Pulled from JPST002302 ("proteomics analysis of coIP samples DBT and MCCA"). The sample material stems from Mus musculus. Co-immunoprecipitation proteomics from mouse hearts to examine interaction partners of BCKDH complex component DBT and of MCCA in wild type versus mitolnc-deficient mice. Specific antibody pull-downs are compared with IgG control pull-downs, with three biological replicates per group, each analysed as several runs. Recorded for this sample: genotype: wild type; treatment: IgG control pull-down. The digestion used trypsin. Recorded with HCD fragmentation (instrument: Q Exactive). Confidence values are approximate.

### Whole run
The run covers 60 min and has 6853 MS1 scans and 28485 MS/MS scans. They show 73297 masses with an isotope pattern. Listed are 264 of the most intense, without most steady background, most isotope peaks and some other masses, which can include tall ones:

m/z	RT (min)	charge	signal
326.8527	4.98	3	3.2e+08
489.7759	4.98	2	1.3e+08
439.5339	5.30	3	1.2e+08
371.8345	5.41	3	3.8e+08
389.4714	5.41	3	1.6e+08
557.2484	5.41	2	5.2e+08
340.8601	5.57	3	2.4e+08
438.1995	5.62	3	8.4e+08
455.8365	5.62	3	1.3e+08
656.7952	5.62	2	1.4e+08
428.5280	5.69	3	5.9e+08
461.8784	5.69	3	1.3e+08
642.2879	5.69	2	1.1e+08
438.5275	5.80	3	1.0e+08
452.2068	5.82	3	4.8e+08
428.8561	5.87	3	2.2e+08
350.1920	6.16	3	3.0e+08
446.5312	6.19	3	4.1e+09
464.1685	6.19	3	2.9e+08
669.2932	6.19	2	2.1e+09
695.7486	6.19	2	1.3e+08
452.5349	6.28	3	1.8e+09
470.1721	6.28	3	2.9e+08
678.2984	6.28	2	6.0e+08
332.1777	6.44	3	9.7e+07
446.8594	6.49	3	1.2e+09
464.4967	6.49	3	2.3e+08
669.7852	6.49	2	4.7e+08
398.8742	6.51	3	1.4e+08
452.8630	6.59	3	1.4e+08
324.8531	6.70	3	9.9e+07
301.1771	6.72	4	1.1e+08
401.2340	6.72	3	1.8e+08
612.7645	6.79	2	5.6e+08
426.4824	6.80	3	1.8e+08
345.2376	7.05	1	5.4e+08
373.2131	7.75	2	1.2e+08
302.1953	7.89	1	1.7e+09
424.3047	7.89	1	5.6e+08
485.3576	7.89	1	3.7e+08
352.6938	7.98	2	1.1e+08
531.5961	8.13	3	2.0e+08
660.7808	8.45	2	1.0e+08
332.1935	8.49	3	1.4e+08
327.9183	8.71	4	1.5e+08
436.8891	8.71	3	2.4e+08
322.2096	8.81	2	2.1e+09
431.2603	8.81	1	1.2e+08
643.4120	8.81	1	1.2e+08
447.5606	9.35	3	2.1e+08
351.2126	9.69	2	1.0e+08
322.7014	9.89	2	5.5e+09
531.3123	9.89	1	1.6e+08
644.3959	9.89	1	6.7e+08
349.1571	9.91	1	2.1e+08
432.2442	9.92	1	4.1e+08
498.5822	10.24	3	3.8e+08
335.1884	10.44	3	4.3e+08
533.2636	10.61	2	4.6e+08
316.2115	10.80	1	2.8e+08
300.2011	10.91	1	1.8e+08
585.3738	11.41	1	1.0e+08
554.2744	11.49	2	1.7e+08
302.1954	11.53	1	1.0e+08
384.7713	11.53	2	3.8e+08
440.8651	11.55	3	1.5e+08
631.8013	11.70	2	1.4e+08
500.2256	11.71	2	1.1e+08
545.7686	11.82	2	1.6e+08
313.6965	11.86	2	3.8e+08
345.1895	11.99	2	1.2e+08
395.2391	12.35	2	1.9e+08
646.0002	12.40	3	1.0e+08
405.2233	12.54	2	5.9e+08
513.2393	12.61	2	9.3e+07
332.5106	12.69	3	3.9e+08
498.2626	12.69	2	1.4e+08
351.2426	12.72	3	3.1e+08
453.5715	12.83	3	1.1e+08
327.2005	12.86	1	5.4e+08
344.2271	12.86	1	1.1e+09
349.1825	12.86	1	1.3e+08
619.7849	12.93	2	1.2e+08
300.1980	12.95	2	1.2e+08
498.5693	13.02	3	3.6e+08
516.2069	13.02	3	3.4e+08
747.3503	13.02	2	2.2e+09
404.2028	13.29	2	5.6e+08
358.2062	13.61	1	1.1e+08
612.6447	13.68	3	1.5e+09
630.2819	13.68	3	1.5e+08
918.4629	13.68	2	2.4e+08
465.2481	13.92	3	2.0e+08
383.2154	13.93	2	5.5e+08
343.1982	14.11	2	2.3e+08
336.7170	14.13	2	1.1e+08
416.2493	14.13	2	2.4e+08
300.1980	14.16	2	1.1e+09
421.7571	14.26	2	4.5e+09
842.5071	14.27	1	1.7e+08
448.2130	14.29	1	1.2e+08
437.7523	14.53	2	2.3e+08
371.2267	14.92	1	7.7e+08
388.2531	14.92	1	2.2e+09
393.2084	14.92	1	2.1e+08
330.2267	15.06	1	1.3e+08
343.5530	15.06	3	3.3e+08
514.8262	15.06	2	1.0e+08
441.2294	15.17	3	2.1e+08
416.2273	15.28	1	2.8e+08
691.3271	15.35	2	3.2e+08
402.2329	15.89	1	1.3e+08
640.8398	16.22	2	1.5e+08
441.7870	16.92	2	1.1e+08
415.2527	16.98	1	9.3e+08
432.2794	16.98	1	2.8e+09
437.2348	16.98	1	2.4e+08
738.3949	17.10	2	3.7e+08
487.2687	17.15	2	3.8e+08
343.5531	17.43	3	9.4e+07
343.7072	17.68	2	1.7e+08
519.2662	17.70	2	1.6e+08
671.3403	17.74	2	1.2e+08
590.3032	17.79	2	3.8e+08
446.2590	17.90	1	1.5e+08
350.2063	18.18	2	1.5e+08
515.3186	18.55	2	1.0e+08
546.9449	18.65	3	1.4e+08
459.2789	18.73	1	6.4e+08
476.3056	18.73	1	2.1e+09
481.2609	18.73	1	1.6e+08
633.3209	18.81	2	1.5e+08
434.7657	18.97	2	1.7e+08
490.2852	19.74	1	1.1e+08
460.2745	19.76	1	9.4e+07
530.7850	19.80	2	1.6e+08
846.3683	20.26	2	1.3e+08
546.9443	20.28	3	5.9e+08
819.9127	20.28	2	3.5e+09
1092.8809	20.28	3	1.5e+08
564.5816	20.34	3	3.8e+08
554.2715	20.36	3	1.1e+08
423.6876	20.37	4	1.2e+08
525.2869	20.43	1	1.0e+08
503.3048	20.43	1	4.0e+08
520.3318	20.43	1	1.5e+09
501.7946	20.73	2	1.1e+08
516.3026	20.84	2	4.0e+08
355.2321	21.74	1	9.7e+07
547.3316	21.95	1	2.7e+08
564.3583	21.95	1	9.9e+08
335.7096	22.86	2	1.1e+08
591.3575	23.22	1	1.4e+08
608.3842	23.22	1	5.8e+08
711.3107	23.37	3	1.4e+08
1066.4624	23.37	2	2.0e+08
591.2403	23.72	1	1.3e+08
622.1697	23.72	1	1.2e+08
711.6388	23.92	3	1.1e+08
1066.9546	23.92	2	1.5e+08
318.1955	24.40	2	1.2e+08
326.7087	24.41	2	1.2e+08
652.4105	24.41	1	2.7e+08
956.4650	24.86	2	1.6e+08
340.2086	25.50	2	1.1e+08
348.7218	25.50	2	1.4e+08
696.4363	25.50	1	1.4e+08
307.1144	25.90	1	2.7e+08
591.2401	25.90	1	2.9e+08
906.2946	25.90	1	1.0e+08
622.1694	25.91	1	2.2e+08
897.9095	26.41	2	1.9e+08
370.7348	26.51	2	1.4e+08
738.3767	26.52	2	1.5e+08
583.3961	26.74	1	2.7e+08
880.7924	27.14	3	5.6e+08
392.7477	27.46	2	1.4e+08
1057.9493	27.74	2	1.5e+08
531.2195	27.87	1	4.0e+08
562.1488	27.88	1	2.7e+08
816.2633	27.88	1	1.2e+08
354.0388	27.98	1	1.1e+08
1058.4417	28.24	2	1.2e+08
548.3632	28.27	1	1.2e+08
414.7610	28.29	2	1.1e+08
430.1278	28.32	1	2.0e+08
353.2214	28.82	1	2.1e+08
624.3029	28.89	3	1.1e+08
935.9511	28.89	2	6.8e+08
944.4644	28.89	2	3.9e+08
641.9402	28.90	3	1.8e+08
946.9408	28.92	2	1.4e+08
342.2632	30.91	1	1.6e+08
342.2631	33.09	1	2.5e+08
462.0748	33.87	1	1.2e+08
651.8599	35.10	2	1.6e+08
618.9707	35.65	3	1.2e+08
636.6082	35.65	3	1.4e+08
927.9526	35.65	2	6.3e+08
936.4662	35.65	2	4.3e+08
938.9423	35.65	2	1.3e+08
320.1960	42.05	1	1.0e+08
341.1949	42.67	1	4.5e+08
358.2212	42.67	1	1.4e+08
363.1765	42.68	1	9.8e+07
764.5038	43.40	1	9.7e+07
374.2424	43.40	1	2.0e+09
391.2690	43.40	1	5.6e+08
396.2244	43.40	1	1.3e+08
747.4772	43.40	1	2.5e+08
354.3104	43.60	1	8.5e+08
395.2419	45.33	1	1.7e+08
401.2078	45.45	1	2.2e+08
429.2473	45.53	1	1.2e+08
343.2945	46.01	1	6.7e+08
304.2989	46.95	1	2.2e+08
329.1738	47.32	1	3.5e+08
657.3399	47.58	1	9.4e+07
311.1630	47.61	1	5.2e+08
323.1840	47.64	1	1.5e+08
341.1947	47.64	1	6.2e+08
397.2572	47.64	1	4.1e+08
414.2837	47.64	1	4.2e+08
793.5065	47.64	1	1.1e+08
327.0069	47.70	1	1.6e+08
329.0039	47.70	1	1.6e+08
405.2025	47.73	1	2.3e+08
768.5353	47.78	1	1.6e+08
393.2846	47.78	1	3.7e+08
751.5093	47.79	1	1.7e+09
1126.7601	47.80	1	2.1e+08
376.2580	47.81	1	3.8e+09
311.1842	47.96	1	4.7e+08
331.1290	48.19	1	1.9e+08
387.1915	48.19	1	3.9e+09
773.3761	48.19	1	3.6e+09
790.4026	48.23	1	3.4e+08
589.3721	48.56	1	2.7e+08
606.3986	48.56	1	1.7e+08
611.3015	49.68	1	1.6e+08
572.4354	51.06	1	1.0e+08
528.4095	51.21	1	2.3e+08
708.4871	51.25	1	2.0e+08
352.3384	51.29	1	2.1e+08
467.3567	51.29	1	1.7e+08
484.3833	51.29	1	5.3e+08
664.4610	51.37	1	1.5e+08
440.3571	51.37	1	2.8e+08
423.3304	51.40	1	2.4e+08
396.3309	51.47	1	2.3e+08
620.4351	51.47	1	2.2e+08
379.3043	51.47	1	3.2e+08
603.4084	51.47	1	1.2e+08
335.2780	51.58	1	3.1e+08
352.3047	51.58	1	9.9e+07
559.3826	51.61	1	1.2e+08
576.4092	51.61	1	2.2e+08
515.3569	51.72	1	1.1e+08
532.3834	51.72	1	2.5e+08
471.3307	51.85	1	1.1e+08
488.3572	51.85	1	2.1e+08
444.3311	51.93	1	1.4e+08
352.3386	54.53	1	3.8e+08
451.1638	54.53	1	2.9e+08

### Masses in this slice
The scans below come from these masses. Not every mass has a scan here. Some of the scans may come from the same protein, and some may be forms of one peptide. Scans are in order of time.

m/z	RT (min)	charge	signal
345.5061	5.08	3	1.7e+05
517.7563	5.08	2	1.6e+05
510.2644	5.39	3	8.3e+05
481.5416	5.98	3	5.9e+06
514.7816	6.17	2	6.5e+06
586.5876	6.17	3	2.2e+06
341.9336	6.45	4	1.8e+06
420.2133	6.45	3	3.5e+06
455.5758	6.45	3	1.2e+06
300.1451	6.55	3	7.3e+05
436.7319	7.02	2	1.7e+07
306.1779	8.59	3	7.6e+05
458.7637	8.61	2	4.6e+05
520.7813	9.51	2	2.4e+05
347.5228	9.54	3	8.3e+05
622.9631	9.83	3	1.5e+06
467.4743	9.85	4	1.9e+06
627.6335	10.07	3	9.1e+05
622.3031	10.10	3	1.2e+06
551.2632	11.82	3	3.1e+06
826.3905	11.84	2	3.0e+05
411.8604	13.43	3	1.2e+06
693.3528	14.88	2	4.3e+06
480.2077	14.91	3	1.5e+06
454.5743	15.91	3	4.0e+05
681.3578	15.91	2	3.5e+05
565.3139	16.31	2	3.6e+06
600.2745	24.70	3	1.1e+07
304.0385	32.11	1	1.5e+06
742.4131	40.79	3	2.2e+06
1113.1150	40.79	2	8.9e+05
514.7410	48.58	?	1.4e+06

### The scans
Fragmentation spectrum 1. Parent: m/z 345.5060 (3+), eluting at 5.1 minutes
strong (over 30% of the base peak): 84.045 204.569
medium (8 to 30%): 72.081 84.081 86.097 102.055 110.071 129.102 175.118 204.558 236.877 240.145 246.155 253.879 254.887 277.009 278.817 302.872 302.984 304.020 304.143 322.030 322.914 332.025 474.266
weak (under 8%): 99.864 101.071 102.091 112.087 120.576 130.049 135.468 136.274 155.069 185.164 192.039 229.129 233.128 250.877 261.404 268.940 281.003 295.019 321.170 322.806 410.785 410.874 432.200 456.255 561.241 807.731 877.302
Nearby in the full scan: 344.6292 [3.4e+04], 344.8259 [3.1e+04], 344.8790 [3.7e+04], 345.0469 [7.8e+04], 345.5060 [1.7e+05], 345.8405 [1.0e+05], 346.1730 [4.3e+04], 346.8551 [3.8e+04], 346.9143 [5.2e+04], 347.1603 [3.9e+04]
Explained peaks: imm. E-H2O at 84.05; y1 at 175.12; imm. E at 102.06; y2 at 246.16; b2 at 304.14; imm. V at 72.08; b2-CH4SO at 240.15; y4 at 474.27; b4 at 561.24; y2-NH3 at 229.13; y4-H2O at 456.26; b3 at 432.20; imm. Q at 101.07; imm. R-NH3 at 112.09
Shortlist:
* RM[Oxidation]QEEVAR (confidence 0.99)
Protein: Plectin (Plec, Q9QXS1)

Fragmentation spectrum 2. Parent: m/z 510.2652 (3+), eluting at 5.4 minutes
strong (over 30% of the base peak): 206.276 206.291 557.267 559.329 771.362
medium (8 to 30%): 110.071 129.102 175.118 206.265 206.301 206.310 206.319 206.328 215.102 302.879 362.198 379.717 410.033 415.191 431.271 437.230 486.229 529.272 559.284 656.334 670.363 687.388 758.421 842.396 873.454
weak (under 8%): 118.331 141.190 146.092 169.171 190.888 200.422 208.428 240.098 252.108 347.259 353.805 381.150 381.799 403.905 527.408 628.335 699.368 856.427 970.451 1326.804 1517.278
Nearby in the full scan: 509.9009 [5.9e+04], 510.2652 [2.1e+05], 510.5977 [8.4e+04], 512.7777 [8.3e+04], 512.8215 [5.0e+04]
Explained peaks: b5 at 557.27; b7 at 771.36; y4 at 559.33; b4 at 486.23; y7 at 873.45; y5 at 687.39; y1 at 175.12; b6 at 656.33; a5 at 529.27; y6++ at 379.72; y5-NH3 at 670.36; b8 at 842.40; y3 at 431.27; y6 at 758.42; y7++ at 437.23; internal VD at 215.10; b3 at 415.19; b9 at 970.45; a6 at 628.34; y7-NH3 at 856.43
Shortlist:
* REEAAVDAQQQKR (confidence 0.99)
Protein: Plectin (Plec, Q9QXS1)

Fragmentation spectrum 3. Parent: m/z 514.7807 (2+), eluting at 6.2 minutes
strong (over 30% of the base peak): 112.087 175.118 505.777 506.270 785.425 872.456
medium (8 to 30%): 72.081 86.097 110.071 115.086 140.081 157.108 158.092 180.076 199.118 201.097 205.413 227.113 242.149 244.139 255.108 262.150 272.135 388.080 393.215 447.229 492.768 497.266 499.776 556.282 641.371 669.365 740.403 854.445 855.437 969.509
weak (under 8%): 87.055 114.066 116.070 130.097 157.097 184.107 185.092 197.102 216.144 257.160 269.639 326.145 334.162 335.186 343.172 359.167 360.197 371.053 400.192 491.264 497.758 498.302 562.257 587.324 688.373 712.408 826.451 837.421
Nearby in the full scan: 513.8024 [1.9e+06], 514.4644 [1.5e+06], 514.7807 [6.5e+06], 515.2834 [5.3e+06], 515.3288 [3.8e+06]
Explained peaks: precursor-NH3++ at 506.27; y1 at 175.12; y7 at 785.43; imm. R-NH3 at 112.09; precursor-H2O++ at 505.78; y8 at 872.46; y1-H2O at 157.11; b5 at 556.28; imm. L/I at 86.10; b8 at 854.45; y1-NH3 at 158.09; b2 at 244.14; y2-NH3 at 272.14; b2-NH3 at 227.11; b6 at 669.37; b7 at 740.40; a6 at 641.37; y7++ at 393.22; a7 at 712.41; y5 at 587.32; a2 at 216.14; imm. N at 87.06; y3-NH3 at 343.17; y3 at 360.20; y6 at 688.37; a8 at 826.45; b6++ at 335.19; internal SP-CO at 157.10; internal SP at 185.09; b5-H2O++ at 269.64; b8-NH3 at 837.42
Shortlist:
* RSPTNLANR (confidence 0.99)
Protein: Basement membrane-specific heparan sulfate proteoglycan core protein (Hspg2, Q05793)

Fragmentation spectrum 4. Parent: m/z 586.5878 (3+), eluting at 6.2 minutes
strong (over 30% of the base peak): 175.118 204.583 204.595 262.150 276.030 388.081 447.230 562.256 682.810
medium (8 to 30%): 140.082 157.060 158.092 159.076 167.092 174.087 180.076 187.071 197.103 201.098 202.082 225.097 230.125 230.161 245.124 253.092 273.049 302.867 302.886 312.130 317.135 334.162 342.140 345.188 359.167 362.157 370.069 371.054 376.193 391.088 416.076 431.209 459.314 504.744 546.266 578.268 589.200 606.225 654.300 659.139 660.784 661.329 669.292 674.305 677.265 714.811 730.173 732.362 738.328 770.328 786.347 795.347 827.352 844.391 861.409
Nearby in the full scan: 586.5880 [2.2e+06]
Explained peaks: y1 at 175.12; y12-CH4SO++ at 682.81; y12++ at 714.81; b2 at 202.08; y5++ at 345.19; y8++ at 504.74; a2 at 174.09; y7++ at 431.21; y1-NH3 at 158.09; b3-H2O at 312.13; y9-CH4SO++ at 546.27; y7 at 861.41; y9++ at 578.27; y3++ at 230.16; y3 at 459.31; y13-NH3++ at 770.33; y7-NH3 at 844.39
Shortlist:
* NSQGSEM[Oxidation]FGDDDKRR (confidence 0.99)
Protein: Desmoplakin (Dsp, E9Q557)

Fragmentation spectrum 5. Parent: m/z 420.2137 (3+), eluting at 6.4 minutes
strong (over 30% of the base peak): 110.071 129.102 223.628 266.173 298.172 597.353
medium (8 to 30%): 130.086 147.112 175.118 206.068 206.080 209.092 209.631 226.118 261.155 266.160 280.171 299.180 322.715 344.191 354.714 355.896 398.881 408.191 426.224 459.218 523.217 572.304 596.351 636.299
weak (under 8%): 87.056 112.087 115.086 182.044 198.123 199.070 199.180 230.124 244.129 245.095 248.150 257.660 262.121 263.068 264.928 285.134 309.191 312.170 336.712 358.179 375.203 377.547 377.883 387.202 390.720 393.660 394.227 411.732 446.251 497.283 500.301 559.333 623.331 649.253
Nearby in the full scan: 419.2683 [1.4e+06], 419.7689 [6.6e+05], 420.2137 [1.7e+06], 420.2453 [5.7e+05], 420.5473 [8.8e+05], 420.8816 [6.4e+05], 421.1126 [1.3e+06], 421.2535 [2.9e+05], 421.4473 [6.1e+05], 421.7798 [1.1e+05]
Explained peaks: y1-H2O at 129.10; imm. H at 110.07; y4 at 523.22; precursor-CH4SO+++ at 398.88; y4-CH4SO at 459.22; b7++ at 426.22; y1-NH3 at 130.09; y2 at 261.16; y1 at 147.11; y5 at 636.30; b2 at 266.16; y3-CH4SO at 344.19; y3 at 408.19; y5-CH4SO at 572.30; b5++ at 312.17; y2-NH3 at 244.13; b5-CH4SO at 559.33; imm. N at 87.06; b2-H2O at 248.15; internal PM[Oxidation]L at 358.18; b4-CH4SO at 446.25; b5 at 623.33
Shortlist:
* HKPM[Oxidation]LIDM[Oxidation]NK (confidence 0.99)
Protein: Plectin (Plec, Q9QXS1)

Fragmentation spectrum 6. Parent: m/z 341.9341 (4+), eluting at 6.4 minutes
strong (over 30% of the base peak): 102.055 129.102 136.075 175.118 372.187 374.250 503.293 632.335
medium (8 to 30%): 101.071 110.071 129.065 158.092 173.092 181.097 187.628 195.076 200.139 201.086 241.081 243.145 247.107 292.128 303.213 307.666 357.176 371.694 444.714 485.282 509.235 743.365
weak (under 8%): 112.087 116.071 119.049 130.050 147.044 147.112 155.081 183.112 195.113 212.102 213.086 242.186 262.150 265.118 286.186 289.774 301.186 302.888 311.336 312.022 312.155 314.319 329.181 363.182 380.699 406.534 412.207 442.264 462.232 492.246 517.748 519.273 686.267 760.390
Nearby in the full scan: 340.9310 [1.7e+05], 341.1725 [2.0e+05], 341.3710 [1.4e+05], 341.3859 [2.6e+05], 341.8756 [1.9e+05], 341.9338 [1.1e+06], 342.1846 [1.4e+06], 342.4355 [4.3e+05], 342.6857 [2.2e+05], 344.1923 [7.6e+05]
Explained peaks: imm. Y at 136.08; y1 at 175.12; y3 at 374.25; y6-NH3++ at 372.19; imm. E at 102.06; y4 at 503.29; y5 at 632.34; y2 at 303.21; y6-H2O++ at 371.69; y5-H2O++ at 307.67; y3++ at 187.63; y4-H2O++ at 243.15; internal AE-CO at 173.09; imm. Q at 101.07; y6-NH3 at 743.37; internal KA at 200.14; y1-NH3 at 158.09; y4-H2O at 485.28; internal AE at 201.09; internal YQ at 292.13; y6++ at 380.70; y6 at 760.39; y2-NH3 at 286.19; internal KAEY at 492.25; imm. R-NH3 at 112.09; y8-H2O++ at 517.75; internal KAE at 329.18; y7++ at 462.23; b4 at 442.26; b2 at 242.19
Shortlist:
* LKAEYQEEAKR (confidence 0.99)
Protein: Desmoplakin (Dsp, E9Q557)

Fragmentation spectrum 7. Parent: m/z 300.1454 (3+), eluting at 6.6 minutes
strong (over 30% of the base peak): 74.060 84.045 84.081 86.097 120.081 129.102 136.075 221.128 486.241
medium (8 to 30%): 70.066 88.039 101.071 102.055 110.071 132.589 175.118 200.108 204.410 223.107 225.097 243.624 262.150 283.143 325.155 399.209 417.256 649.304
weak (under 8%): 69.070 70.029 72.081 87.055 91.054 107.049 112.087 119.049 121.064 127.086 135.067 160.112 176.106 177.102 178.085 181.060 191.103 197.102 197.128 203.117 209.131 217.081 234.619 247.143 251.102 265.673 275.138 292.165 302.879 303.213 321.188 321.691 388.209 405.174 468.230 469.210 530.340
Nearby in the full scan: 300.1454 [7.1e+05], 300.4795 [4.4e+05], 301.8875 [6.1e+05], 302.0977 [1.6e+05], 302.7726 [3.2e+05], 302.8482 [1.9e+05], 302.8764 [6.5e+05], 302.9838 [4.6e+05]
Explained peaks: imm. Y at 136.08; imm. F at 120.08; a1 at 74.06; y4 at 486.24; a2 at 221.13; y1 at 175.12; y3++ at 200.11; y4++ at 243.62; y3 at 399.21; y2 at 262.15; imm. H at 110.07; y5++ at 325.16; y5 at 649.30; internal SH at 225.10; internal YS-CO at 223.11; y4-H2O++ at 234.62; imm. R-NH3 at 112.09; y4-H2O at 468.23; y3-H2O++ at 191.10; internal SH-CO at 197.10; internal YS at 251.10; y4-NH3 at 469.21
Shortlist:
* TFYSHSR via the M+1 peak (confidence 0.99)
Protein: Desmoplakin (Dsp, E9Q557)

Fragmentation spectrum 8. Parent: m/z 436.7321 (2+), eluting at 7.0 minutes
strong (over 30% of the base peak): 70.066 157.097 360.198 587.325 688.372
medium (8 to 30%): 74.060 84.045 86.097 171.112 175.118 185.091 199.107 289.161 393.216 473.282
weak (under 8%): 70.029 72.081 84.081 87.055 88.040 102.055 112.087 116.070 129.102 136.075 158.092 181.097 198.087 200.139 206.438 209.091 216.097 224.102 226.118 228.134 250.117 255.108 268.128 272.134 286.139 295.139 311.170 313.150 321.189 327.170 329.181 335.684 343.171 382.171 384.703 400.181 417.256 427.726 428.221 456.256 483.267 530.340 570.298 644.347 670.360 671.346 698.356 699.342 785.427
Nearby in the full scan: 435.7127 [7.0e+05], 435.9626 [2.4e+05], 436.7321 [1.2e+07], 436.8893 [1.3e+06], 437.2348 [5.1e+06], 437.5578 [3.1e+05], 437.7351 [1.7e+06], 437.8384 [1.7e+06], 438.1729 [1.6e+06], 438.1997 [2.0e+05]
Relative to scan 3, this peptide measures about 156.10 Da lighter. The peaks in common include that scan's y1, y3, y5, y6, y7 and y7++. Moved by the same mass: scan 3's b5 to 400.18 (b4 here).
Explained peaks: imm. P at 70.07; a2 at 157.10; y6 at 688.37; y5 at 587.33; y3 at 360.20; y4 at 473.28; b2 at 185.09; y7++ at 393.22; y1 at 175.12; imm. T at 74.06; internal PT-CO at 171.11; y2 at 289.16; imm. L/I at 86.10; internal PT at 199.11; internal TN at 216.10; y5-NH3 at 570.30; y2-NH3 at 272.13; y3-NH3 at 343.17; b3 at 286.14; b3-H2O at 268.13; internal PTN at 313.15; y7-NH3++ at 384.70; internal TN-H2O at 198.09; y6-NH3 at 671.35; imm. N at 87.06; y6-H2O at 670.36; b4 at 400.18; imm. R-NH3 at 112.09; y1-NH3 at 158.09; y6-H2O++ at 335.68; internal NL-CO at 200.14; precursor-NH3++ at 428.22; internal PTN-H2O at 295.14; internal NL at 228.13; b4-H2O at 382.17; precursor-H2O++ at 427.73; internal TNL at 329.18; y4-NH3 at 456.26; internal PT-H2O at 181.10; y7 at 785.43; internal TNL-H2O at 311.17
Shortlist:
* SPTNLANR (confidence 0.99)
Protein: Basement membrane-specific heparan sulfate proteoglycan core protein (Hspg2, Q05793)

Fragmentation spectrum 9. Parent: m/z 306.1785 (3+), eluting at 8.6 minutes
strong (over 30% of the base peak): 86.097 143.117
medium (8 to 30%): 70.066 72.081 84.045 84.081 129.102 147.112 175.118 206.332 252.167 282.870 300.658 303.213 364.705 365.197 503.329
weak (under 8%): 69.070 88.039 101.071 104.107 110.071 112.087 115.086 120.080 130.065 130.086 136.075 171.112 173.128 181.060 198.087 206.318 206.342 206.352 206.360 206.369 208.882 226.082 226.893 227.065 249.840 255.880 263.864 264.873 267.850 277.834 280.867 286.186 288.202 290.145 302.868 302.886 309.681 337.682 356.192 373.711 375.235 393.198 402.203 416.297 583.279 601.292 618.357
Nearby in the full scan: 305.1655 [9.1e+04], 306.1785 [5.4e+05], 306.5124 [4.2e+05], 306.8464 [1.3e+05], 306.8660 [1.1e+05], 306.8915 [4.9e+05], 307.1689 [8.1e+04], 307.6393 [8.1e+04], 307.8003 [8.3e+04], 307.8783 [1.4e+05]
Explained peaks: imm. L/I at 86.10; a2 at 143.12; y6-NH3++ at 365.20; imm. K-NH3 at 84.08; y6-H2O++ at 364.71; imm. Q-NH3 at 84.05; y4++ at 252.17; y4 at 503.33; y2 at 303.21; y1-H2O at 129.10; y1 at 147.11; y1-NH3 at 130.09; imm. Q at 101.07; y5 at 618.36; b2 at 171.11; y3 at 416.30; y2-NH3 at 286.19; y5++ at 309.68; imm. R-NH3 at 112.09; imm. D at 88.04; y6++ at 373.71
Shortlist:
* GLQDSIRK (confidence 0.99)
Protein: Desmoplakin (Dsp, E9Q557)

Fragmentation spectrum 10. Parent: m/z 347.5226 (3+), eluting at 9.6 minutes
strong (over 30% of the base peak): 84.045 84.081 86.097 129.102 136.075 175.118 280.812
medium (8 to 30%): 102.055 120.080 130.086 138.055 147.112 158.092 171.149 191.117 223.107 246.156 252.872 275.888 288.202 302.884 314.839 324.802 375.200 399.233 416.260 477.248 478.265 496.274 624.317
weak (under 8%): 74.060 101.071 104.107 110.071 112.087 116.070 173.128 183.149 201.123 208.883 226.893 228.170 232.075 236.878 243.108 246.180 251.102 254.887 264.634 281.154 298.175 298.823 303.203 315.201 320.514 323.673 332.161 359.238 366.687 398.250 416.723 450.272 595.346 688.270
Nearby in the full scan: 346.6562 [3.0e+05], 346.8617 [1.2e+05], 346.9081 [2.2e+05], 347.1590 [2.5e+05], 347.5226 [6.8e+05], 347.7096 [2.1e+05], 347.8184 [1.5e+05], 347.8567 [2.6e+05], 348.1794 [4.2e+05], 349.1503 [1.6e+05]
Explained peaks: imm. K-NH3 at 84.08; imm. L/I at 86.10; y1 at 175.12; imm. Y at 136.08; imm. Q-NH3 at 84.05; y2 at 288.20; y3 at 416.26; y3-NH3 at 399.23; y1-NH3 at 158.09; b4 at 478.27; imm. R-NH3 at 112.09; a4 at 450.27; imm. Q at 101.07; y3-H2O at 398.25; b3 at 315.20; b3-NH3 at 298.18; b2 at 228.17
Shortlist:
* KVSYM[Oxidation]QLR (confidence 0.99)
Protein: Desmoplakin (Dsp, E9Q557)

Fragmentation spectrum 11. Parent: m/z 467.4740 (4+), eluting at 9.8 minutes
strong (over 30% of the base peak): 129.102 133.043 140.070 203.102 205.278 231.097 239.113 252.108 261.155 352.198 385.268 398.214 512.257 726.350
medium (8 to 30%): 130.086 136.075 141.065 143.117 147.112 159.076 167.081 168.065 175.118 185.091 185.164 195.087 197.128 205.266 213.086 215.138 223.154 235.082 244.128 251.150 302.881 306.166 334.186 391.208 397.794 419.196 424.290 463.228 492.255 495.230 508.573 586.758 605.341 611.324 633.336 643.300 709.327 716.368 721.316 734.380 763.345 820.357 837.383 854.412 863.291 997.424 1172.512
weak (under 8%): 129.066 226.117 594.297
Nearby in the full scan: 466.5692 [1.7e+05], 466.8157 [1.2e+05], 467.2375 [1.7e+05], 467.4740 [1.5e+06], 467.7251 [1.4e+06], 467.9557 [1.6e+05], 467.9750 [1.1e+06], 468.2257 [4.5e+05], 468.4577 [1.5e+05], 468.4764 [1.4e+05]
Explained peaks: a2 at 203.10; b2 at 231.10; y4 at 512.26; y2 at 261.16; y6 at 726.35; internal NH at 252.11; y1-H2O at 129.10; internal ITH at 352.20; internal TH at 239.11; y3 at 398.21; imm. C(cam) at 133.04; y5 at 611.32; internal IT at 215.14; y4-NH3 at 495.23; y7-NH3 at 837.38; internal IT-H2O at 197.13; y6-NH3 at 709.33; internal HL at 251.15; y10++ at 586.76; internal GT at 159.08; y1 at 147.11; b2-H2O at 213.09; internal HL-CO at 223.15; y1-NH3 at 130.09; internal ITH-H2O at 334.19; y5++ at 306.17; b7-H2O at 734.38; internal GT-H2O at 141.07; y13+++ at 508.57; y11++ at 643.30; y7-NH3++ at 419.20; y2-NH3 at 244.13; y10 at 1172.51; y7 at 854.41; y5-NH3 at 594.30
Shortlist:
* TEITHLGTC[Carbamidomethyl]QDVNHNK (confidence 0.99)
Protein: Desmoplakin (Dsp, E9Q557)

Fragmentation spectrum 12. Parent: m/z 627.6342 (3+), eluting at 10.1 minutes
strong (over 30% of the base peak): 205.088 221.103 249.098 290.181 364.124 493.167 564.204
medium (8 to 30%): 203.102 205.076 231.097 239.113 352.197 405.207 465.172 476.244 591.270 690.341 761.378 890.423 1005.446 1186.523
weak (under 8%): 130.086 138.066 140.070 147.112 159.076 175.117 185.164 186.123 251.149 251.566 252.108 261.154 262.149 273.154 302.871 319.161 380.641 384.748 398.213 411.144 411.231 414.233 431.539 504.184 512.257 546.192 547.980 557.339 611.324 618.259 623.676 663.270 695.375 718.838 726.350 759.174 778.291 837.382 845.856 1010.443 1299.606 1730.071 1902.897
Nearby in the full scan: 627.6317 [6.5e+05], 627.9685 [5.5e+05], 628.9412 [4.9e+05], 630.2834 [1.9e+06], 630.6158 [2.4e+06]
Relative to scan 11, this peptide measures about 14.01 Da heavier. Shared peaks include that scan's b2, y1, y2, y3, y4, y5 and y6. Shifted by that mass: that scan's y10 to 1186.52.
Explained peaks: a2 at 203.10; b2 at 231.10; y15++ at 890.42; y10 at 1186.52; y6 at 726.35; y3 at 398.21; y2 at 261.15; y4 at 512.26; y12++ at 718.84; y11 at 1299.61; y5 at 611.32; y7-NH3 at 837.38; y1-NH3 at 130.09; y8-H2O at 1010.44; b6 at 695.38; y1 at 147.11
Shortlist:
* TEITHLGTC[Propionamide]QDVNHNK (confidence 0.75)
Protein: Desmoplakin (Dsp, E9Q557), if the peptide is right

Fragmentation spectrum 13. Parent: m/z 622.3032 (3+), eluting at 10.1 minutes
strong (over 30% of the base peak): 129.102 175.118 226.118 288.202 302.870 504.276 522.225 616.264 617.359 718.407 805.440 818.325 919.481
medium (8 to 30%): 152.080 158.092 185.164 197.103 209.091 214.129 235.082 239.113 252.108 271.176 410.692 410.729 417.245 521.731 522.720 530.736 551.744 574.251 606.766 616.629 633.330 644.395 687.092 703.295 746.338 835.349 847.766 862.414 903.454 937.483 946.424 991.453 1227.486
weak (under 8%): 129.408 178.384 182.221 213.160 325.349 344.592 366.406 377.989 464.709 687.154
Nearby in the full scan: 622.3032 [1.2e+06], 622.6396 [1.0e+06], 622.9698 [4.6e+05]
Explained peaks: b8 at 818.33; y8 at 919.48; y7 at 805.44; y2 at 288.20; b6 at 616.26; y6 at 718.41; y5 at 617.36; y4 at 504.28; y1 at 175.12; b10-NH3++ at 522.23; precursor-NH3+++ at 616.63; b10++ at 530.74; b9 at 946.42; b10-H2O++ at 521.73; b7 at 703.30; b2-NH3 at 197.10; b11++ at 574.25; y3 at 417.25; b2 at 214.13; y1-NH3 at 158.09; y2-NH3 at 271.18; b9-H2O++ at 464.71
Shortlist:
* GRSEADSDKNSTISELR (confidence 0.99)
Protein: Desmoplakin (Dsp, E9Q557)

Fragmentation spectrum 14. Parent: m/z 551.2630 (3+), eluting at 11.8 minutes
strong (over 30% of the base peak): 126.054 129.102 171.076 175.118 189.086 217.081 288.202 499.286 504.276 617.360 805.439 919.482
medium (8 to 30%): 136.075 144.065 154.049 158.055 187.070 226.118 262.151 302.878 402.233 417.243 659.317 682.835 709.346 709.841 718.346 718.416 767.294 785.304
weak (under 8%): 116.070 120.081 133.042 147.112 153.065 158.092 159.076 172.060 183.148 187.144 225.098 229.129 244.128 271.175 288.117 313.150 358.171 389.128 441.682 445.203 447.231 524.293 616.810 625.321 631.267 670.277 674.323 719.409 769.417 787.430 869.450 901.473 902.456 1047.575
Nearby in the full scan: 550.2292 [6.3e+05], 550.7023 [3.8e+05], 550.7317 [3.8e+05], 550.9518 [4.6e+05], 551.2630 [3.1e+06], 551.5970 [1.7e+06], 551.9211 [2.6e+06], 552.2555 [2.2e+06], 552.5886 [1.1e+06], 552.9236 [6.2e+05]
Relative to scan 13, the neutral mass is about 213.12 Da lighter. The peaks in common include that scan's y1, y2, y3, y4, y5, y7 and y8.
Explained peaks: a2 at 189.09; b2 at 217.08; y4 at 504.28; y2 at 288.20; y8 at 919.48; y5 at 617.36; y7 at 805.44; y1 at 175.12; y13++ at 718.35; internal AD at 187.07; y13-NH3++ at 709.84; y3 at 417.24; y12++ at 682.84; y13-H2O++ at 709.35; y2-NH3 at 271.18; y4-NH3++ at 244.13; y8-NH3 at 902.46; y11++ at 625.32; y12-NH3++ at 674.32; b3 at 288.12; internal AD-CO at 159.08; y11-NH3++ at 616.81; y9 at 1047.58; y9++ at 524.29; y1-NH3 at 158.09; y7-H2O at 787.43; internal DKN at 358.17; y8-H2O at 901.47; internal SDKN at 445.20; internal ADSD at 389.13
Shortlist:
* SEADSDKNSTISELR (confidence 0.99)
Protein: Desmoplakin (Dsp, E9Q557)
Likely interfering peptide: HSQTTDDPLC[Carbamidomethyl]PPGTK, 3+, precursor 551.92. Ions: y1 at 147.11; b2 at 225.10; y4 at 402.23; y5 at 499.29; y6 at 659.32; b6 at 670.28; b7 at 785.30; y8 at 869.45

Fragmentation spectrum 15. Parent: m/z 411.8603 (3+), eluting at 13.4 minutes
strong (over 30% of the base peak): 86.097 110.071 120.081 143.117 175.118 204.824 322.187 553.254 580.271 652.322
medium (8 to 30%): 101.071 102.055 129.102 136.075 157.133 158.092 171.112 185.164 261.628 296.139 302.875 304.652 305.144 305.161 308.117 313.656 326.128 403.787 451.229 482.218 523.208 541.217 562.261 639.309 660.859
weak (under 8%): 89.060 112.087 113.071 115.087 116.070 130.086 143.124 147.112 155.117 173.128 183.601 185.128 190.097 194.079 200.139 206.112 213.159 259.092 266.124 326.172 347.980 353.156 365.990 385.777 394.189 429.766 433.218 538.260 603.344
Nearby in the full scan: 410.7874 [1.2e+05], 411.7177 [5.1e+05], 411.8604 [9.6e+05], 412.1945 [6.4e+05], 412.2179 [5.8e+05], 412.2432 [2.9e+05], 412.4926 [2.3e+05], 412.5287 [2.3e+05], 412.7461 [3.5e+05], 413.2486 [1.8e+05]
Explained peaks: imm. L/I at 86.10; y2 at 322.19; y4 at 580.27; y1 at 175.12; imm. F at 120.08; imm. H at 110.07; y3 at 451.23; y4-H2O at 562.26; y1-NH3 at 158.09; b5 at 541.22; imm. E at 102.06; y2-NH3 at 305.16; b3 at 326.13; b5-H2O at 523.21; b3-H2O at 308.12; imm. Q at 101.07; internal HQ at 266.12; imm. R-NH3 at 112.09; internal EE at 259.09; y3-H2O at 433.22; internal HQS at 353.16
Shortlist:
* GMHQSIEEFR (confidence 0.95)
Protein: Plectin (Plec, Q9QXS1)

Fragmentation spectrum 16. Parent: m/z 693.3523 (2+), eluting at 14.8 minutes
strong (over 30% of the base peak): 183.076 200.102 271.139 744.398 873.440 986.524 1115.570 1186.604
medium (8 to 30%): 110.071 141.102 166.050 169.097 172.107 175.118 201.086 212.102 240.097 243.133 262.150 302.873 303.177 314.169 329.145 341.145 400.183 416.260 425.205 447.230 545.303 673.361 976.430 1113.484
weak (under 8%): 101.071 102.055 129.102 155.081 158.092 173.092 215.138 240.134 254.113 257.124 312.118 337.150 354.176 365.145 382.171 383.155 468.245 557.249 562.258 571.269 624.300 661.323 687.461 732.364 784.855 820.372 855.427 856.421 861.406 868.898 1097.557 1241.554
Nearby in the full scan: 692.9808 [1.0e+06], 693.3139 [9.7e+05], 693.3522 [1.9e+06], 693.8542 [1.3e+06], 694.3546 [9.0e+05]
Explained peaks: b2 at 200.10; y10 at 1186.60; y6 at 744.40; y7 at 873.44; y8 at 986.52; b2-NH3 at 183.08; y9 at 1115.57; b3 at 271.14; internal AE at 201.09; y5 at 673.36; y1 at 175.12; y3 at 416.26; y4 at 545.30; b4 at 400.18; y2 at 303.18; internal AEL at 314.17; internal EL at 243.13; internal QAE at 329.15; a2 at 172.11; b4-NH3 at 383.16; internal AE-CO at 173.09; b3-NH3 at 254.11; y7-NH3 at 856.42; imm. Q at 101.07; y9-H2O at 1097.56; imm. E at 102.06; y7-H2O at 855.43; internal EL-CO at 215.14; y1-NH3 at 158.09; b4-H2O at 382.17; b6-H2O at 624.30
Shortlist:
* AQAELEAQELQR (confidence 0.99)
Protein: Plectin (Plec, Q9QXS1)

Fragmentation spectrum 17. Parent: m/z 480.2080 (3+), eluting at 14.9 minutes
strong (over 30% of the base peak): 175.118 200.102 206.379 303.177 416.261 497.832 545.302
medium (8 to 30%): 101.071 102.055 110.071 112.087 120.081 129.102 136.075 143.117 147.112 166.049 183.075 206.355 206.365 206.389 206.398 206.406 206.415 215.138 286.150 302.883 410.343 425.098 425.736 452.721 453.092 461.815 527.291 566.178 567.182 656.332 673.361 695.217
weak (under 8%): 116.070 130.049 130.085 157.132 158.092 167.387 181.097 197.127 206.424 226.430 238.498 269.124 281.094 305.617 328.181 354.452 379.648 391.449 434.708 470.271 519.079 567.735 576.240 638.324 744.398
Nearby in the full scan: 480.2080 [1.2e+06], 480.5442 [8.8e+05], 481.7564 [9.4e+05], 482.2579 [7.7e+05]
Relative to scan 16, this peptide measures about 52.91 Da heavier. Recurring here: that scan's b2, y1, y2, y3, y4, y5 and y6. Shifted by that mass: that scan's b4 to 453.09.
Explained peaks: y1 at 175.12; y4 at 545.30; y3 at 416.26; b2 at 200.10; y2 at 303.18; imm. E at 102.06; y4-H2O at 527.29; y2-NH3 at 286.15; y5-NH3 at 656.33; b2-NH3 at 183.08; imm. R-NH3 at 112.09; imm. Q at 101.07; y5 at 673.36; b4 at 453.09; b5 at 566.18; b6 at 695.22; a4 at 425.10; y6 at 744.40; y1-NH3 at 158.09; y5-H2O++ at 328.18
Shortlist:
* AQAELEAQELQR plus an iron(III) ion in place of three protons (+52.911 Da), site not determined (confidence 0.90)
Protein: Plectin (Plec, Q9QXS1)

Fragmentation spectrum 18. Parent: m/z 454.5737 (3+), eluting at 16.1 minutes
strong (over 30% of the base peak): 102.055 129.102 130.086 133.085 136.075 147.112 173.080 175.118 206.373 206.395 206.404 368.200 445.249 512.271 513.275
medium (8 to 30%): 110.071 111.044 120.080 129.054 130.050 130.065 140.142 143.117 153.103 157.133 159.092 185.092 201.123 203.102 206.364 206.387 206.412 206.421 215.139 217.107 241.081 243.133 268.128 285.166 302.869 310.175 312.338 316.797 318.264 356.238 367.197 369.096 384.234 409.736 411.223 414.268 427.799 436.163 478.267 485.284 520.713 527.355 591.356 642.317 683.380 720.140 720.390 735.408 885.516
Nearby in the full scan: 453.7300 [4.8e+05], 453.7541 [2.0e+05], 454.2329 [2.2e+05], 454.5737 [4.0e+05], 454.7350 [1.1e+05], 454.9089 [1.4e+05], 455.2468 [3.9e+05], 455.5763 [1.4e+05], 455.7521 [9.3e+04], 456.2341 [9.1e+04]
Explained peaks: b4 at 513.28; y1-H2O at 129.10; y1 at 147.11; imm. E at 102.06; y1-NH3 at 130.09; b3 at 384.23; b2 at 285.17; a3 at 356.24; b5 at 642.32; y4-CH4SO at 414.27; y5 at 591.36; y4 at 478.27; y5-CH4SO at 527.36; y6 at 720.39; a4 at 485.28
Shortlist:
* RQVEEEIM[Oxidation]ALK (confidence 0.99)
Protein: Plectin (Plec, Q9QXS1)

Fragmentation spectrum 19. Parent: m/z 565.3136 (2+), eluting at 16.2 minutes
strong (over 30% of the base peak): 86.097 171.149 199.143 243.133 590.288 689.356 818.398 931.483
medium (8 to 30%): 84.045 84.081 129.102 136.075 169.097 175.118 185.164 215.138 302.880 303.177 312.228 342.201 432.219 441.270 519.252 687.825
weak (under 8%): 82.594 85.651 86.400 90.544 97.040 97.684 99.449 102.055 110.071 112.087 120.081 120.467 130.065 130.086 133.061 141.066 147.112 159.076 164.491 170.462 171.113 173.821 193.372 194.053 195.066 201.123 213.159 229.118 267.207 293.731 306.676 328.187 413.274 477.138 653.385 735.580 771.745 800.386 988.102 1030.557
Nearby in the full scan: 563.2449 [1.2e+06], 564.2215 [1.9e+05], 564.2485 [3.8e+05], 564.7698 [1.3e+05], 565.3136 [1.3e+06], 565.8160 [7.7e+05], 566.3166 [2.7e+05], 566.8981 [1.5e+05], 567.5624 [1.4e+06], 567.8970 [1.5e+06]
Explained peaks: a2 at 171.15; b2 at 199.14; y6 at 590.29; y7 at 689.36; y9 at 931.48; imm. L/I at 86.10; y8 at 818.40; internal LE at 243.13; y5 at 519.25; y3 at 303.18; internal LE-CO at 215.14; y1 at 175.12; internal VLE at 342.20; b3 at 312.23; b4 at 441.27; imm. E-H2O at 84.05; y4 at 432.22; internal VL-CO at 185.16; imm. R-NH3 at 112.09; y10 at 1030.56; internal EV at 229.12; y8-H2O at 800.39; internal AS at 159.08; internal VL at 213.16; a4 at 413.27; internal EV-CO at 201.12; internal VA at 171.11; imm. E at 102.06; internal AS-H2O at 141.07
Shortlist:
* VVLEVASEAGR (confidence 0.99)
Protein: Laminin subunit alpha-5 (Lama5, Q61001)

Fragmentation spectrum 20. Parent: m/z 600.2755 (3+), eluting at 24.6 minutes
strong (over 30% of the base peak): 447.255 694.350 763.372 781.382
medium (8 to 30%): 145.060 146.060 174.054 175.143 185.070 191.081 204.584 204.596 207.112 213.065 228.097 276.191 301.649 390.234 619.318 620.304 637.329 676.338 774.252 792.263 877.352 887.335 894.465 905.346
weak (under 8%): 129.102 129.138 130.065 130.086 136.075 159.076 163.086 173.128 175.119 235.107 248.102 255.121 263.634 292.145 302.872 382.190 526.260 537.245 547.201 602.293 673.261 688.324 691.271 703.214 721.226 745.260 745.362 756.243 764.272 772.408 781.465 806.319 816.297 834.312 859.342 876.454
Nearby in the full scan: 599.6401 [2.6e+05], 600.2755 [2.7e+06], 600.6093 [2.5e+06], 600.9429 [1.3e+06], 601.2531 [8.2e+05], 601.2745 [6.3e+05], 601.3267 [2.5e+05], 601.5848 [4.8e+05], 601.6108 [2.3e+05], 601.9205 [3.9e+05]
Explained peaks: y7 at 792.26; y7-H2O at 774.25; y8-H2O at 887.34; y8 at 905.35; b10 at 894.47; b10-H2O at 876.45; y1-H2O at 129.10; y1-NH3 at 130.09; b6 at 526.26; y6-H2O at 703.21; y6 at 721.23
Shortlist:
* GPVGSQVATPLAAFTSDK, carrying an iron(III) ion in place of three protons (+52.911 Da) at an undetermined site (confidence 0.35)
Protein: Nascent polypeptide-associated complex subunit alpha, muscle-specific form (Naca, P70670), if the peptide is right

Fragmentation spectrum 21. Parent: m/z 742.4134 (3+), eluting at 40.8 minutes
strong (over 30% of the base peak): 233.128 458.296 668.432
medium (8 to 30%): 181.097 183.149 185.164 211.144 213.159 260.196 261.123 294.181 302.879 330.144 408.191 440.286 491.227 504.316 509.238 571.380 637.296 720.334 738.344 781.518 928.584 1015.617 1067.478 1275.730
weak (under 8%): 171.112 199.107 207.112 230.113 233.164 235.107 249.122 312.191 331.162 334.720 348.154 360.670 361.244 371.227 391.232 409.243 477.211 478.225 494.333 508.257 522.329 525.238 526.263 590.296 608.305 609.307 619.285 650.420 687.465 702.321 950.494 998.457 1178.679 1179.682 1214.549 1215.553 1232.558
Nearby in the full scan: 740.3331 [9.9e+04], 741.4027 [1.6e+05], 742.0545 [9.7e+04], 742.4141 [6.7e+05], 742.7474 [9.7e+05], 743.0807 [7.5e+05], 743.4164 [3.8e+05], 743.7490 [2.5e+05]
Explained peaks: y6 at 668.43; y4 at 458.30; internal PY-CO at 233.13; a2 at 185.16; internal PY at 261.12; internal PYFTQT at 738.34; internal PYS-H2O at 330.14; y7 at 781.52; internal PYF at 408.19; y4-H2O at 440.29; y9 at 1015.62; internal PYFTQ at 637.30; y11 at 1275.73; internal IP-CO at 183.15; internal LPT-H2O at 294.18; internal PYFT at 509.24; y5 at 571.38; y8 at 928.58; y2 at 260.20; internal TP-H2O at 181.10; b2 at 213.16; internal IP at 211.14; internal PYS at 348.15; internal PLPT at 409.24; internal LPT at 312.19; y6++ at 334.72; internal PLPTI at 522.33; internal SF at 235.11; internal SF-CO at 207.11; internal TP at 199.11; y10 iso1 at 1179.68; y10 at 1178.68; internal FT at 249.12; internal PYSFL at 608.31; internal TQ at 230.11; y3 at 361.24; b8 at 950.49; y6-H2O at 650.42; internal FTQT at 478.23; internal TP-CO at 171.11; internal TQT at 331.16
Shortlist:
* VIPYFTQTPYSFLPLPTIK (confidence 0.99)
Protein: Basement membrane-specific heparan sulfate proteoglycan core protein (Hspg2, Q05793)

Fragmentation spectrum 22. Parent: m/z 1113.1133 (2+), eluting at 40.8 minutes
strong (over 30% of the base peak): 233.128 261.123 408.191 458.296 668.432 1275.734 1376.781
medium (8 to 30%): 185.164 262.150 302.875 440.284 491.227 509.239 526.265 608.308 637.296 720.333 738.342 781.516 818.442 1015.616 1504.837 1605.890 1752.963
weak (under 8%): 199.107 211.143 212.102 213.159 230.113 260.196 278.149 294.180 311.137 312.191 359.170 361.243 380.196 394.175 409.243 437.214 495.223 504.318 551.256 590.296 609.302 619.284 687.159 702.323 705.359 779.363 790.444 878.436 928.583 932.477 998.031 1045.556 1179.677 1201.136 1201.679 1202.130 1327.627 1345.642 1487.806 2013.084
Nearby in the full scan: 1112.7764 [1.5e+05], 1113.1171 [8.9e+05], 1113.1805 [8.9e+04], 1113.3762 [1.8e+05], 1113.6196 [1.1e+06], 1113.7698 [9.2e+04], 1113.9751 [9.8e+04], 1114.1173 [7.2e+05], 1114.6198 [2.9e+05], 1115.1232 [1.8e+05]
Same neutral mass as scan 21, in a different charge state and at about the same time. Recurring here: that scan's y2, y3, y4, y6, y7, y8, y9 and y11.
Explained peaks: y11 at 1275.73; y6 at 668.43; internal PY at 261.12; y4 at 458.30; internal PY-CO at 233.13; y12 at 1376.78; internal PYF at 408.19; y14 at 1605.89; internal PYFTQ at 637.30; internal PYFT at 509.24; internal PYFTQT at 738.34; y7 at 781.52; a2 at 185.16; y15 at 1752.96; y4-H2O at 440.28; internal PYSFL at 608.31; y9 at 1015.62; y13 at 1504.84; y2 at 260.20; y8 at 928.58; y13-NH3 at 1487.81; b2 at 213.16; b8-H2O at 932.48; internal PYSFLP at 705.36; internal TP at 199.11; internal TQ-H2O at 212.10; internal PYSF at 495.22; internal TQ at 230.11; internal LPT-H2O at 294.18; y3 at 361.24; internal LPT at 312.19; internal IP at 211.14; internal YF at 311.14; y17 at 2013.08; y17-H2O++ at 998.03; internal PLPT at 409.24
Shortlist:
* VIPYFTQTPYSFLPLPTIK (confidence 0.99)
Protein: Basement membrane-specific heparan sulfate proteoglycan core protein (Hspg2, Q05793)

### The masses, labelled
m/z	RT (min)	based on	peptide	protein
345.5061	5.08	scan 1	RM[Oxidation]QEEVAR	Plec
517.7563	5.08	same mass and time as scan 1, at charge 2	RM[Oxidation]QEEVAR	Plec
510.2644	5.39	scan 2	REEAAVDAQQQKR	Plec
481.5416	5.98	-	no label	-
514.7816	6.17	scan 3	RSPTNLANR	Hspg2
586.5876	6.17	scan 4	NSQGSEM[Oxidation]FGDDDKRR	Dsp
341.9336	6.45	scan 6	LKAEYQEEAKR	Dsp
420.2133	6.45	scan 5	HKPM[Oxidation]LIDM[Oxidation]NK	Plec
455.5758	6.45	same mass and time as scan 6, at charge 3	LKAEYQEEAKR	Dsp
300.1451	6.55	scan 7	TFYSHSR via the M+1 peak	Dsp
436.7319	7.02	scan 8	SPTNLANR	Hspg2
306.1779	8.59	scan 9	GLQDSIRK	Dsp
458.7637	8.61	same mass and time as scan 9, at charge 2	GLQDSIRK	Dsp
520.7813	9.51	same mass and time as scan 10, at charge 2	KVSYM[Oxidation]QLR	Dsp
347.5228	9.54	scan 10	KVSYM[Oxidation]QLR	Dsp
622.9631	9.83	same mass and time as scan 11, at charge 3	TEITHLGTC[Carbamidomethyl]QDVNHNK	Dsp
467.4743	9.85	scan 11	TEITHLGTC[Carbamidomethyl]QDVNHNK	Dsp
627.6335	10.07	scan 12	TEITHLGTC[Propionamide]QDVNHNK (uncertain)	Dsp, if the peptide is right
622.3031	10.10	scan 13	GRSEADSDKNSTISELR	Dsp
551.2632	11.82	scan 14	SEADSDKNSTISELR	Dsp
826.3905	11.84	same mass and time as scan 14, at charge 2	SEADSDKNSTISELR	Dsp
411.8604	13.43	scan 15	GMHQSIEEFR	Plec
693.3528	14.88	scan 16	AQAELEAQELQR	Plec
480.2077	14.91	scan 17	AQAELEAQELQR and an iron(III) ion in place of three protons (+52.911 Da), position not fixed by the fragments	Plec
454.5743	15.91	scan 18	RQVEEEIM[Oxidation]ALK	Plec
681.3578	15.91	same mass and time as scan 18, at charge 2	RQVEEEIM[Oxidation]ALK	Plec
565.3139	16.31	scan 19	VVLEVASEAGR	Lama5
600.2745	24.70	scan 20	GPVGSQVATPLAAFTSDK and an iron(III) ion in place of three protons (+52.911 Da), position not fixed by the fragments (only a guess)	Naca, if the peptide is right
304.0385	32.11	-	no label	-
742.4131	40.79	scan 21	VIPYFTQTPYSFLPLPTIK	Hspg2
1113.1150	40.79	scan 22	VIPYFTQTPYSFLPLPTIK	Hspg2
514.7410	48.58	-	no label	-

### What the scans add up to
- Scans 1, 2, 5, 15, 16, 17 and 18: 6 peptides of Plectin (Plec, Q9QXS1). These scans cover residues 348-357, 705-714, 1529-1561 and 2066-2076 of its 4691 residues.
- Scans 3, 8, 21 and 22: 3 peptides of Basement membrane-specific heparan sulfate proteoglycan core protein (Hspg2, Q05793). These scans cover residues 2983-3001 and 3029-3037 of its 3707 residues.
- Scans 4, 6, 7, 9, 10, 11, 13 and 14: 8 peptides of Desmoplakin (Dsp, E9Q557). These scans cover residues 50-56, 406-413, 605-619, 650-665, 1342-1352, 1749-1765 and 2192-2199 of its 2883 residues. Scan 12 may belong here too.